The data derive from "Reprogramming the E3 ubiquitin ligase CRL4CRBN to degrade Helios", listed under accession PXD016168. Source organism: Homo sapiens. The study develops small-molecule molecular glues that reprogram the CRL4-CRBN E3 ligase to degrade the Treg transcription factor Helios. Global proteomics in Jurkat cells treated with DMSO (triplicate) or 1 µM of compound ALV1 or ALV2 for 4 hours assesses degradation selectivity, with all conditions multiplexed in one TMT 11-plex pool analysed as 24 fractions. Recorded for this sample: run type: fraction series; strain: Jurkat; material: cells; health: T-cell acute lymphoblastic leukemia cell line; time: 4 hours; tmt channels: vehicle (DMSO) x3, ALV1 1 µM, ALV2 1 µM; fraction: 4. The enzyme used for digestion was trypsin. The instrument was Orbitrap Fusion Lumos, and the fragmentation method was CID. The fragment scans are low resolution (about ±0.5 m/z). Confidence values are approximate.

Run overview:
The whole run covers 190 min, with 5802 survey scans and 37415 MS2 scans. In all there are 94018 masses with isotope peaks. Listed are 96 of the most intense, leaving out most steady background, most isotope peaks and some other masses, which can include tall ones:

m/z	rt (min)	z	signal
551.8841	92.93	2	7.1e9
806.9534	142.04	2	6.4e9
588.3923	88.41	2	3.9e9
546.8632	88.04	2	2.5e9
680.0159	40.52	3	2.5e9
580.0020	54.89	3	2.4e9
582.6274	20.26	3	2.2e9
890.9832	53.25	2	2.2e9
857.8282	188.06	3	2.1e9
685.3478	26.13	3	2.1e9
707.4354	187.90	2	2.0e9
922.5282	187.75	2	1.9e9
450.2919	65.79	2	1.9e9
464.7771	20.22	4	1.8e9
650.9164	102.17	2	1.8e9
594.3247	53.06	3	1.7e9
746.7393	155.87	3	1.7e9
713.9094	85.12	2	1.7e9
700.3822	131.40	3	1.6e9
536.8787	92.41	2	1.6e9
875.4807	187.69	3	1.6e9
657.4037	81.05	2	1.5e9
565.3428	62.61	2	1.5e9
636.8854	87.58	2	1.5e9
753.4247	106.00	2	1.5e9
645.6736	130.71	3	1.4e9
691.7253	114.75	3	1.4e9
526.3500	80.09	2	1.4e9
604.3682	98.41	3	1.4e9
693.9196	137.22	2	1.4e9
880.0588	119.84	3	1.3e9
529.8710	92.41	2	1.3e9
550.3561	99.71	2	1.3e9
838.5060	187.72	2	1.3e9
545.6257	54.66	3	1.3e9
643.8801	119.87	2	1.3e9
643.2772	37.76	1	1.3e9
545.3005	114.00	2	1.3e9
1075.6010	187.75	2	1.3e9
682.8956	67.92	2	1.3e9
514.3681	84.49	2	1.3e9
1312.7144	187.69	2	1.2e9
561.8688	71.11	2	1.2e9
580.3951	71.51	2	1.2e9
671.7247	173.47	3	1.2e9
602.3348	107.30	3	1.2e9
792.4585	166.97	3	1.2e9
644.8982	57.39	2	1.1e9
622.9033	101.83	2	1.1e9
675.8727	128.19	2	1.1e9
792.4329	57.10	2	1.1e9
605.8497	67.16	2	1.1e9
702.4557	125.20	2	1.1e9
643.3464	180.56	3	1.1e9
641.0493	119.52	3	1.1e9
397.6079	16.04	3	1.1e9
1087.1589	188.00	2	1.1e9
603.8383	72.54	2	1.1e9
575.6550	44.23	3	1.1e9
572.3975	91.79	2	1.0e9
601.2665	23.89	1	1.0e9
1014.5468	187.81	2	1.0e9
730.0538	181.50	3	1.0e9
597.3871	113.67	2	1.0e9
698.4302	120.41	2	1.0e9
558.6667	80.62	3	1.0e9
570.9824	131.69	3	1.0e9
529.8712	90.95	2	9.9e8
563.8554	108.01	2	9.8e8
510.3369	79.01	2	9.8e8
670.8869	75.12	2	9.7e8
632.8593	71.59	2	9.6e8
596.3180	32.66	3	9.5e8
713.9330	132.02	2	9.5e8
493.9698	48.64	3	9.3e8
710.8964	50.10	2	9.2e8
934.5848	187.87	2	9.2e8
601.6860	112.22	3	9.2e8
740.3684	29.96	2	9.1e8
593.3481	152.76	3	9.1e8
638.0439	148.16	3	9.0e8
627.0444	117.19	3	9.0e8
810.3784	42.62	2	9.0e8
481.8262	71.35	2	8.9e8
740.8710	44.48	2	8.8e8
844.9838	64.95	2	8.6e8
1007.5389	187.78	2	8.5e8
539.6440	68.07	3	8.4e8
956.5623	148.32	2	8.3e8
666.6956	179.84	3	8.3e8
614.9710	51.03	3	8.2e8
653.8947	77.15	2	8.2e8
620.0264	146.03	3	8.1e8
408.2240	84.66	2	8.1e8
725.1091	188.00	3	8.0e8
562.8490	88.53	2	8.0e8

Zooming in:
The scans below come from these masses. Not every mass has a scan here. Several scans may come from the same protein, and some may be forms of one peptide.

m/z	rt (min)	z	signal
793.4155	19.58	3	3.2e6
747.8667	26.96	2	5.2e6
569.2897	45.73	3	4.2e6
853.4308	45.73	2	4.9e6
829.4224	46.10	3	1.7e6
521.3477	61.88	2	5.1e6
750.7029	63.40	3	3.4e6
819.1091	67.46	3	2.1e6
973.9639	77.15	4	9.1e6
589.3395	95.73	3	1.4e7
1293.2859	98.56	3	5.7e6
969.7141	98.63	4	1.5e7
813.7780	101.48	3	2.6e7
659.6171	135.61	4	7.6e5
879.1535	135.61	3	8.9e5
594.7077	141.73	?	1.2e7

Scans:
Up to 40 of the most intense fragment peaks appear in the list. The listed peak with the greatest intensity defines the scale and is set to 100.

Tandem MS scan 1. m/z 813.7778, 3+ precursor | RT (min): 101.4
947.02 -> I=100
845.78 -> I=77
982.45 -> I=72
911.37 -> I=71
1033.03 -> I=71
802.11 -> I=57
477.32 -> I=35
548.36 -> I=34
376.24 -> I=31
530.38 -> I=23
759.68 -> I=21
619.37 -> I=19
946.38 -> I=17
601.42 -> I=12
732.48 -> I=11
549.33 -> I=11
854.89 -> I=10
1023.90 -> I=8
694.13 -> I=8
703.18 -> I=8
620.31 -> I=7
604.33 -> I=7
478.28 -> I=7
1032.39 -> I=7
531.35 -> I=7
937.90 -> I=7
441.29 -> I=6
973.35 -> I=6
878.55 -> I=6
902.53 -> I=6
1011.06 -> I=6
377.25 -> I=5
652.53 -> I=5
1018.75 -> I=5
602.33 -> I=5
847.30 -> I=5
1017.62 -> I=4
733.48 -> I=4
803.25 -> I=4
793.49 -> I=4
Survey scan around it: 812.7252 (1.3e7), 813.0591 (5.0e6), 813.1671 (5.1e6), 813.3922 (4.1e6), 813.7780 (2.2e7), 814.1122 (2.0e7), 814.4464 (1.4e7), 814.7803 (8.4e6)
Suggested sequence: [TMT6plex]-SVSTPQSTGSAATMTALAATK[TMT6plex]
Confidence: fairly confident, 90%
From: Synergin gamma (SYNRG, Q9UMZ2)
Peaks accounted for: 376.24 y1; 377.25 y1+i; 477.32 y2; 478.28 y2+i; 530.38 y3-H2O; 548.36 y3; 549.33 y3+i; 601.42 y4-H2O; 619.37 y4; 620.31 y4+i; 652.53 b12²⁺; 732.48 y5; 733.48 y5+i; 854.89 b16²⁺; 911.37 b17²⁺; 946.38 b18²⁺; 982.45 b19²⁺; 1033.03 b20²⁺

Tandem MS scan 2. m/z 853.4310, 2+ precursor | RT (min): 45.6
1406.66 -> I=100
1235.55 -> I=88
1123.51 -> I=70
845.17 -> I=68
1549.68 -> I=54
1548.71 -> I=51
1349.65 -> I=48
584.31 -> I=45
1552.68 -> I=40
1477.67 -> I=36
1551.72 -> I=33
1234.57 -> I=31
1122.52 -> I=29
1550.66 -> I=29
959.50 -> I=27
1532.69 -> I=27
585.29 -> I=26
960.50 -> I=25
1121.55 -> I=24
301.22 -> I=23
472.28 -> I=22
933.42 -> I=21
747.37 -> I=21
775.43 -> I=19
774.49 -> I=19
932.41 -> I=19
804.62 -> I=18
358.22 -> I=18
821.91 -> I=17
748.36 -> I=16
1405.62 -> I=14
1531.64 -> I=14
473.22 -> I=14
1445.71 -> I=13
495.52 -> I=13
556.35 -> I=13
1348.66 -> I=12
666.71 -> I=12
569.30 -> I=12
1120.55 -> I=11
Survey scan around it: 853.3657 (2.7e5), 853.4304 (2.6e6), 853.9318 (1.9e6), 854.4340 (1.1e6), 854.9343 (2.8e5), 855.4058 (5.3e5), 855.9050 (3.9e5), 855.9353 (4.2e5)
Suggested sequence: [TMT6plex]-AGPEYGQGMNPISR
Confidence: confident, 99%
From: Double-stranded RNA-binding protein Staufen homolog 2 (STAU2, Q9NUL3)
Peaks accounted for: 301.22 b1; 358.22 b2; 472.28 y4; 556.35 a4; 569.30 y5-NH3; 584.31 b4; 747.37 b5; 774.49 y7; 932.41 b7; 959.50 y9; 1120.55 b9; 1122.52 y10; 1234.57 b10; 1348.66 y12; 1405.62 y13; 1531.64 b13

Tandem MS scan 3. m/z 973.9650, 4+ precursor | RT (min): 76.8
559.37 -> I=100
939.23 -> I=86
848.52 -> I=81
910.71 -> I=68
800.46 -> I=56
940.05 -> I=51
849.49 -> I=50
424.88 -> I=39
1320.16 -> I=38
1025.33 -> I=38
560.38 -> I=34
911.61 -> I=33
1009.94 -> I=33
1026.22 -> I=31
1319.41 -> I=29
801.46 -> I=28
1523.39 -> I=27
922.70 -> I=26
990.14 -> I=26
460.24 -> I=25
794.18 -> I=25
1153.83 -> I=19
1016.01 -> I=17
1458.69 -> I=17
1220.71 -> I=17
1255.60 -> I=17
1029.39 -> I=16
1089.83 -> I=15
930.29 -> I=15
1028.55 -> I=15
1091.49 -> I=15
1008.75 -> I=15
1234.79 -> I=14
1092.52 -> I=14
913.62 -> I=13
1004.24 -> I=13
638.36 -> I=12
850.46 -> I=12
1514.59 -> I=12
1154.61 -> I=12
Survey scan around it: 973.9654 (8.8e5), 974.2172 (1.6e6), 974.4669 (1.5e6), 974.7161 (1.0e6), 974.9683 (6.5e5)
Suggested sequence: [TMT6plex]-TEVPGSPAGTEGNC[Carbamidomethyl]QEATGPSTVDTQNEPLDM[Oxidation]K[TMT6plex] picked at isotope +1
Confidence: leaning, 70%
Competing matches: [TMT6plex]-TEVPGSPAGTEGNC[Carbamidomethyl]QEATGPSTVDTQN[Deamidated]EPLDM[Oxidation]K[TMT6plex] - doubtful, 10%; anything else - doubtful, 20%
The 1 Da shift has two readings: isotope or deamidation.
From: Leucine-rich repeat flightless-interacting protein 1 (LRRFIP1, Q32MZ4), if the peptide is right
Fragments explained for the first candidate: 424.88 y5²⁺; 460.24 b2; 559.37 b3; 560.38 b3+i; 638.36 y3; 800.46 b6; 801.46 b6+i; 848.52 y5; 849.49 y5+i; 910.71 y14²⁺; 913.62 b16-H2O²⁺; 922.70 b16²⁺; 939.23 y15²⁺; 1008.75 b18²⁺; 1016.01 y17-H2O²⁺; 1025.33 y17²⁺; 1089.83 y18²⁺; 1091.49 y7; 1153.83 y19²⁺; 1255.60 b11; 1319.41 y22²⁺

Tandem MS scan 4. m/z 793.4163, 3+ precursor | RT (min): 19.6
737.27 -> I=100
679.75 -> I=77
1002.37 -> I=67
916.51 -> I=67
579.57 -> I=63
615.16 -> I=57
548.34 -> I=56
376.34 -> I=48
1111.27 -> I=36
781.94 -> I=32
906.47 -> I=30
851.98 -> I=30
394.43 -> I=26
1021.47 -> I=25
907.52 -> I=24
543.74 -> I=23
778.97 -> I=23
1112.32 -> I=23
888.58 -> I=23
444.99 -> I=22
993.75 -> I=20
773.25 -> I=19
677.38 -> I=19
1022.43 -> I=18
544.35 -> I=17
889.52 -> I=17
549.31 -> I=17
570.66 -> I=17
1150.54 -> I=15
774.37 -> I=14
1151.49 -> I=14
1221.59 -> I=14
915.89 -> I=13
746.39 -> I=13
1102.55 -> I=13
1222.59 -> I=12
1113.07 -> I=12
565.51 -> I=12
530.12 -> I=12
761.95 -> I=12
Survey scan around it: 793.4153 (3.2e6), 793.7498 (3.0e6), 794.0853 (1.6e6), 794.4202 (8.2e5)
Suggested sequence: [TMT6plex]-K[TMT6plex]AETPTAAEDDNEGDK[TMT6plex]
Confidence: confident, 99%
From: Eukaryotic translation initiation factor 5B (EIF5B, O60841)
Peaks accounted for: 376.34 y1; 394.43 b3²⁺; 444.99 b4²⁺; 548.34 y3; 549.31 y3+i; 579.57 b7²⁺; 615.16 b8²⁺; 677.38 y4; 679.75 b9²⁺; 737.27 b10²⁺; 888.58 b4; 906.47 y6; 915.89 b13²⁺; 1002.37 b15²⁺; 1021.47 y7; 1022.43 y7+i; 1150.54 y8; 1151.49 y8+i; 1221.59 y9; 1222.59 y9+i

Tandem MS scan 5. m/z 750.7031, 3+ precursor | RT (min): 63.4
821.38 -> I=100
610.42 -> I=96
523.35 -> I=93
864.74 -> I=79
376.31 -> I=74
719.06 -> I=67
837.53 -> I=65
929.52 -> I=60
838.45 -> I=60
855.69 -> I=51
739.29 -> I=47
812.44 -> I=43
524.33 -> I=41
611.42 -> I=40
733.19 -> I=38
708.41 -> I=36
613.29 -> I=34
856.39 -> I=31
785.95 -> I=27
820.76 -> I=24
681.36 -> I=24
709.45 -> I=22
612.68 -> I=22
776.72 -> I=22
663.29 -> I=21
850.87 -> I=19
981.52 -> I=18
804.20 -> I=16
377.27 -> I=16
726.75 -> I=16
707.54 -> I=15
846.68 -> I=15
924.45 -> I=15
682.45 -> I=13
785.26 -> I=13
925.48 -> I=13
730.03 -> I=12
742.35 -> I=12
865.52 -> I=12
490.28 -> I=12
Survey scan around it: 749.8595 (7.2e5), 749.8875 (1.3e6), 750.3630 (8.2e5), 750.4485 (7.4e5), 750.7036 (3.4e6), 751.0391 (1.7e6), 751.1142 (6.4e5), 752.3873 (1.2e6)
Suggested sequence: [TMT6plex]-PGPNIESGNEDDDASFK[TMT6plex]
Confidence: confident, 99%
From: Eukaryotic translation initiation factor 5B (EIF5B, O60841)
Peaks accounted for: 376.31 y1; 377.27 y1+i; 523.35 y2; 524.33 y2+i; 610.42 y3; 611.42 y3+i; 613.29 b10²⁺; 681.36 y4; 682.45 y4+i; 707.54 y11²⁺; 708.41 b5; 719.06 b12-H2O²⁺; 785.26 b13²⁺; 820.76 b14²⁺; 837.53 b6; 864.74 b15²⁺; 924.45 b7; 981.52 b8

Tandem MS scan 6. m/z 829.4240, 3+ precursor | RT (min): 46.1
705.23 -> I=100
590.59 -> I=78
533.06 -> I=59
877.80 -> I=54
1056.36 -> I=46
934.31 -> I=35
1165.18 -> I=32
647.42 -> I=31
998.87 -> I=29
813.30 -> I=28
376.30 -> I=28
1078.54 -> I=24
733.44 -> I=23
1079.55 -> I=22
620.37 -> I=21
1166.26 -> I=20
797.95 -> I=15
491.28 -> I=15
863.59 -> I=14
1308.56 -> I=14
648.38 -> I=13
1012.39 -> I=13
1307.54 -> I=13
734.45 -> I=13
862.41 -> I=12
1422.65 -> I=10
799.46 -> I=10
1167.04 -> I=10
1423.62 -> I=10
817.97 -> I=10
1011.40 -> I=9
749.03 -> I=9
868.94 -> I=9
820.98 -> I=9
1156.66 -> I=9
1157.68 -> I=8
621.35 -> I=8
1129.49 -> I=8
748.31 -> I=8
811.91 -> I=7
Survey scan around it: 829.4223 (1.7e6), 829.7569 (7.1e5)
Suggested sequence: [TMT6plex]-K[TMT6plex]QSFDDNDSEELEDK[TMT6plex]
Confidence: confident, 99%
From: Eukaryotic translation initiation factor 5B (EIF5B, O60841)
Peaks accounted for: 376.30 y1; 491.28 y2; 533.06 b5²⁺; 590.59 b6²⁺; 620.37 y3; 621.35 y3+i; 647.42 b7²⁺; 705.23 b8²⁺; 733.44 y4; 734.45 y4+i; 748.31 b9²⁺; 813.30 b10²⁺; 862.41 y5; 877.80 b11²⁺; 934.31 b12²⁺; 998.87 b13²⁺; 1056.36 b14²⁺; 1078.54 y7; 1307.54 y9; 1422.65 y10; 1423.62 y10+i

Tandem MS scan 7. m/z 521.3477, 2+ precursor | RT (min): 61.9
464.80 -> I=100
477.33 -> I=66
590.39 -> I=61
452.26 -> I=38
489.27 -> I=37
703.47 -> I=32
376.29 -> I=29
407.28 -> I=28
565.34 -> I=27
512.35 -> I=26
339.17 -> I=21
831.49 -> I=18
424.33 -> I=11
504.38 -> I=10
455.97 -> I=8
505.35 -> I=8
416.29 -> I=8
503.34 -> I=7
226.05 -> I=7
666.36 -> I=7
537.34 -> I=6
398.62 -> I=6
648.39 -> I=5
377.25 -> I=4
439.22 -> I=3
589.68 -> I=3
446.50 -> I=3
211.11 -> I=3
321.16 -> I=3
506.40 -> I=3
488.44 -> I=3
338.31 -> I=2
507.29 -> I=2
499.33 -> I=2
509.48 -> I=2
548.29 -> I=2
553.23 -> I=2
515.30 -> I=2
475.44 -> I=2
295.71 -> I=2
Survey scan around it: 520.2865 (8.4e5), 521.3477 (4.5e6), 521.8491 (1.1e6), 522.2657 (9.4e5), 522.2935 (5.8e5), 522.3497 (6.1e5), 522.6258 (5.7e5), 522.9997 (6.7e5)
Suggested sequence: IPQILTK[TMT6plex]
Confidence: confident, 99%
From: Damage-control phosphatase ARMT1 (ARMT1, Q9H993)
Peaks accounted for: 211.11 b2; 321.16 b3-H2O; 339.17 b3; 376.29 y1; 377.25 y1+i; 407.28 y5-H2O²⁺; 416.29 y5²⁺; 424.33 a4; 452.26 b4; 455.97 y6-H2O²⁺; 464.80 y6²⁺; 477.33 y2; 512.35 p-H2O²⁺; 537.34 a5; 548.29 b5-NH3; 565.34 b5; 590.39 y3; 648.39 b6-H2O; 666.36 b6; 703.47 y4; 831.49 y5

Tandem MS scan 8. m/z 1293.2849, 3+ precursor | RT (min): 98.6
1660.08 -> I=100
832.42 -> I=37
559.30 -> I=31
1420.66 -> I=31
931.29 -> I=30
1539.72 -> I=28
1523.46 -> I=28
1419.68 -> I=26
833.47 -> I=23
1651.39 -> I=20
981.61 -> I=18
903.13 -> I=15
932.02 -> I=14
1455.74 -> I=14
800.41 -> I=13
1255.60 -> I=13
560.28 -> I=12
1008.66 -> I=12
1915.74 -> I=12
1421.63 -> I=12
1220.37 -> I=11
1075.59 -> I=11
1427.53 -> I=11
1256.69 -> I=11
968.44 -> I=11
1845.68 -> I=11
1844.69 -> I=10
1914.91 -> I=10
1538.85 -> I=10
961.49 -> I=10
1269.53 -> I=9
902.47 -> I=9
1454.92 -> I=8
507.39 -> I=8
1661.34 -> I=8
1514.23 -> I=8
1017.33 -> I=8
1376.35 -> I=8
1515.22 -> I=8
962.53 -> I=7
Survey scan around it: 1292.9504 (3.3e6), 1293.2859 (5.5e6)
Suggested sequence: [TMT6plex]-TEVPGSPAGTEGNC[Carbamidomethyl]QEATGPSTVDTQNEPLDMK[TMT6plex] picked at isotope +2
Confidence: leaning, 80%
Competing matches: [TMT6plex]-TEVPGSPAGTEGN[Deamidated]C[Carbamidomethyl]QEATGPSTVDTQNEPLDMK[TMT6plex] picked at isotope +1 - doubtful, 5%
The 1 Da shift has two readings: isotope or deamidation.
From: Leucine-rich repeat flightless-interacting protein 1 (LRRFIP1, Q32MZ4)
Fragments explained for the first candidate: 507.39 y2; 559.30 b3; 560.28 b3+i; 800.41 b6; 832.42 y5; 833.47 y5+i; 902.47 y14²⁺; 931.29 y15²⁺; 961.49 y6; 962.53 y6+i; 968.44 b8; 981.61 y16²⁺; 1008.66 b18²⁺ or y17-NH3²⁺; 1017.33 y17²⁺; 1075.59 y7; 1255.60 b11; 1256.69 b11+i; 1419.68 y10; 1454.92 y25²⁺; 1538.85 y27²⁺; 1914.91 b17; 1915.74 b17+i

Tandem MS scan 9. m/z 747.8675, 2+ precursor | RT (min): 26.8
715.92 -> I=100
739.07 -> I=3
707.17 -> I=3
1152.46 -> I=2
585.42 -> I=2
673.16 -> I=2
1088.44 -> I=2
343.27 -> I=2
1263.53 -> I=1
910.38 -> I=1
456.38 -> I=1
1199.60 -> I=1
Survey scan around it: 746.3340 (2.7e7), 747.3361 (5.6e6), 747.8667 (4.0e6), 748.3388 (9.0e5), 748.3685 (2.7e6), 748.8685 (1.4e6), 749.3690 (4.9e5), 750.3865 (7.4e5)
Suggested sequence: [TMT6plex]-ILEM[Oxidation]QNC[Carbamidomethyl]EGR
Confidence: fairly confident, 90%
From: Inositol polyphosphate 5-phosphatase K (INPP5K, Q9BT40)
Peaks accounted for: 456.38 b2; 585.42 b3; 739.07 p-H2O²⁺; 910.38 y7; 1152.46 y9; 1263.53 b8

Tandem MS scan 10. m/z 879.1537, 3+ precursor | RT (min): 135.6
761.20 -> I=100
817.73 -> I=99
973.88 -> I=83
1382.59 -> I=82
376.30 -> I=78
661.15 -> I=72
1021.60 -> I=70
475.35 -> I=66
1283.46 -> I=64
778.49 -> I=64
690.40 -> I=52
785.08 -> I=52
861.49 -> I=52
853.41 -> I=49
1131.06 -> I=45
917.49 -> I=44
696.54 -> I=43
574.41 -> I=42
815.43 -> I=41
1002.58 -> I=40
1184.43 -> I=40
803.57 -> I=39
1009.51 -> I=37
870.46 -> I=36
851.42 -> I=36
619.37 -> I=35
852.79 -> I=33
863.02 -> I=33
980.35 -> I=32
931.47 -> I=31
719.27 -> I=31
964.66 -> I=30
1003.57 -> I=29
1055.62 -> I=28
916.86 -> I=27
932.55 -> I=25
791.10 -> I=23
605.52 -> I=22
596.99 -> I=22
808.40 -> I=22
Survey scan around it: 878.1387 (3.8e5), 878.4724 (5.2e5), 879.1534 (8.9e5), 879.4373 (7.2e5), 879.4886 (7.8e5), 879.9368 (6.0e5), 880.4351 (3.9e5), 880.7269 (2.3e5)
Suggested sequence: [TMT6plex]-QVDAIVEAHQAEIAQLANEK[TMT6plex]
Confidence: confident, 99%
From: Leucine-rich repeat and coiled-coil domain-containing protein 1 (LRRCC1, Q9C099)
Peaks accounted for: 376.30 y1; 596.99 b9²⁺; 619.37 y3; 661.15 b10²⁺; 690.40 y4; 696.54 b11²⁺; 761.20 b12²⁺; 791.10 y12²⁺; 803.57 y5; 808.40 b13-H2O²⁺; 817.73 b13²⁺; 853.41 b14²⁺; 916.86 b15²⁺; 931.47 y6; 964.66 b16-H2O²⁺; 973.88 b16²⁺; 1002.58 y7; 1003.57 y7+i; 1009.51 b17²⁺; 1055.62 b8; 1131.06 b19²⁺

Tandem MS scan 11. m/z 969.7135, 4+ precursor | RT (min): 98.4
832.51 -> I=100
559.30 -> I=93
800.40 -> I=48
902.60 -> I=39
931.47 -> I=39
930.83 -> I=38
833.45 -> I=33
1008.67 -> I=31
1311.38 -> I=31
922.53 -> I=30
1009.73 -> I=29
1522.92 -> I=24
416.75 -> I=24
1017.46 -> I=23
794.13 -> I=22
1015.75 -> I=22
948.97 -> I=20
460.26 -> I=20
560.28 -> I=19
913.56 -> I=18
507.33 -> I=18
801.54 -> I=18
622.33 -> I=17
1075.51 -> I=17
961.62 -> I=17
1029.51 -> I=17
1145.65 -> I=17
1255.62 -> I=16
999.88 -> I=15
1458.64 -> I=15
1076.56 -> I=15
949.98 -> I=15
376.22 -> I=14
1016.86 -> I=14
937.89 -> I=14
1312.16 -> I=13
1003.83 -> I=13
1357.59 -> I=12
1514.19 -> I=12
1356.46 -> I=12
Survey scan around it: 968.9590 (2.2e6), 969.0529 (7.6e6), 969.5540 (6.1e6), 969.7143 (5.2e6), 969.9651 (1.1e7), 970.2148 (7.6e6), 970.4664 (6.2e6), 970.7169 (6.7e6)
Suggested sequence: [TMT6plex]-TEVPGSPAGTEGNC[Carbamidomethyl]QEATGPSTVDTQNEPLDMK[TMT6plex]
Confidence: fairly confident, 90%
From: Leucine-rich repeat flightless-interacting protein 1 (LRRFIP1, Q32MZ4)
Peaks accounted for: 376.22 y1; 416.75 y5²⁺; 460.26 b2; 507.33 y2; 559.30 b3; 560.28 b3+i; 622.33 y3; 800.40 b6; 801.54 b6+i; 832.51 y5; 833.45 y5+i; 902.60 y14²⁺; 913.56 b16-H2O²⁺; 922.53 b16²⁺; 930.83 y15²⁺; 948.97 b17-H2O²⁺; 961.62 y6; 1008.67 b18²⁺; 1017.46 y17²⁺; 1075.51 y7; 1076.56 y7+i; 1145.65 y19²⁺; 1255.62 b11; 1311.38 y22²⁺; 1458.64 b27²⁺; 1522.92 b28²⁺

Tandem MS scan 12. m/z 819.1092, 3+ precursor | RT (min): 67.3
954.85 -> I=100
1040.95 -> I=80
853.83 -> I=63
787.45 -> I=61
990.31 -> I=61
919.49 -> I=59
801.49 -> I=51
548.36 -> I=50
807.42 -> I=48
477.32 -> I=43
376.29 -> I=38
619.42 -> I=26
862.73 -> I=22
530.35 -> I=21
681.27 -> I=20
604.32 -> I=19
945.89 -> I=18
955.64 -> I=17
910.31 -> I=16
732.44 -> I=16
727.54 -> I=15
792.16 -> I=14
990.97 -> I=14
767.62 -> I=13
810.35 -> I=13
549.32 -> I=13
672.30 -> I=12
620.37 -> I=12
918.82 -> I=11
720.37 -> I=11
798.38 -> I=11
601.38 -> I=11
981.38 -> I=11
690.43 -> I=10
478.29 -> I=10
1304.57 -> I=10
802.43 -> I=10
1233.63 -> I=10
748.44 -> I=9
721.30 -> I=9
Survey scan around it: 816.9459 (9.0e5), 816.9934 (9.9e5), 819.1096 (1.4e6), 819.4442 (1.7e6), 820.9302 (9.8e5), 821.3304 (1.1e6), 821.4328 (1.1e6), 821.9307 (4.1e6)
Relative to scan 1, this peptide measures about 15.99 Da heavier. Recurring here: that scan's y1, y2, y3, y4 and y5. Moved by the same mass, divided by the ion's charge: that scan's b16²⁺ to 862.73, b18²⁺ to 954.85, b19²⁺ to 990.31, b20²⁺ to 1040.95.
Suggested sequence: [TMT6plex]-SVSTPQSTGSAATM[Oxidation]TALAATK[TMT6plex]
Confidence: fairly confident, 90%
From: Synergin gamma (SYNRG, Q9UMZ2)
Peaks accounted for: 376.29 y1; 477.32 y2; 478.29 y2+i; 530.35 y3-H2O; 548.36 y3; 549.32 y3+i; 601.38 y4-H2O; 604.32 b4; 619.42 y4; 620.37 y4+i; 720.37 y13²⁺; 732.44 y5; 767.62 b14-H2O²⁺; 801.49 a6; 862.73 b16²⁺; 918.82 b17²⁺; 954.85 b18²⁺; 990.31 b19²⁺; 1040.95 b20²⁺

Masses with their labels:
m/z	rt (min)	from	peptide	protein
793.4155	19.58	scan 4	[TMT6plex]-K[TMT6plex]AETPTAAEDDNEGDK[TMT6plex]	EIF5B
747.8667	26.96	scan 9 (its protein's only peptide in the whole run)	[TMT6plex]-ILEM[Oxidation]QNC[Carbamidomethyl]EGR	INPP5K (rests on one peptide)
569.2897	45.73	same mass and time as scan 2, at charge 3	[TMT6plex]-AGPEYGQGMNPISR	STAU2
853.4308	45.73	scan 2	[TMT6plex]-AGPEYGQGMNPISR	STAU2
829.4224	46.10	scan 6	[TMT6plex]-K[TMT6plex]QSFDDNDSEELEDK[TMT6plex]	EIF5B
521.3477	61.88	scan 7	IPQILTK[TMT6plex]	ARMT1
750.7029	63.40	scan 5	[TMT6plex]-PGPNIESGNEDDDASFK[TMT6plex]	EIF5B
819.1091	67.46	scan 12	[TMT6plex]-SVSTPQSTGSAATM[Oxidation]TALAATK[TMT6plex]	SYNRG
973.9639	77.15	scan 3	[TMT6plex]-TEVPGSPAGTEGNC[Carbamidomethyl]QEATGPSTVDTQNEPLDM[Oxidation]K[TMT6plex] picked at isotope +1 (uncertain)	LRRFIP1, if the peptide is right
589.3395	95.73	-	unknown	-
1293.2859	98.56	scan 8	[TMT6plex]-TEVPGSPAGTEGNC[Carbamidomethyl]QEATGPSTVDTQNEPLDMK[TMT6plex] picked at isotope +2 (uncertain)	LRRFIP1
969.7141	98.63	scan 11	[TMT6plex]-TEVPGSPAGTEGNC[Carbamidomethyl]QEATGPSTVDTQNEPLDMK[TMT6plex]	LRRFIP1
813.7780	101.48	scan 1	[TMT6plex]-SVSTPQSTGSAATMTALAATK[TMT6plex]	SYNRG
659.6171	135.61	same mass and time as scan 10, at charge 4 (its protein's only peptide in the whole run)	[TMT6plex]-QVDAIVEAHQAEIAQLANEK[TMT6plex]	LRRCC1 (rests on one peptide)
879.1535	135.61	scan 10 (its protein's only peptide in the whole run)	[TMT6plex]-QVDAIVEAHQAEIAQLANEK[TMT6plex]	LRRCC1 (rests on one peptide)
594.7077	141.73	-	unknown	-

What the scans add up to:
- Scans 4, 5 and 6: 3 peptides of Eukaryotic translation initiation factor 5B (EIF5B, O60841). These scans cover residues 105-119, 208-224 and 298-313 of its 1220 residues.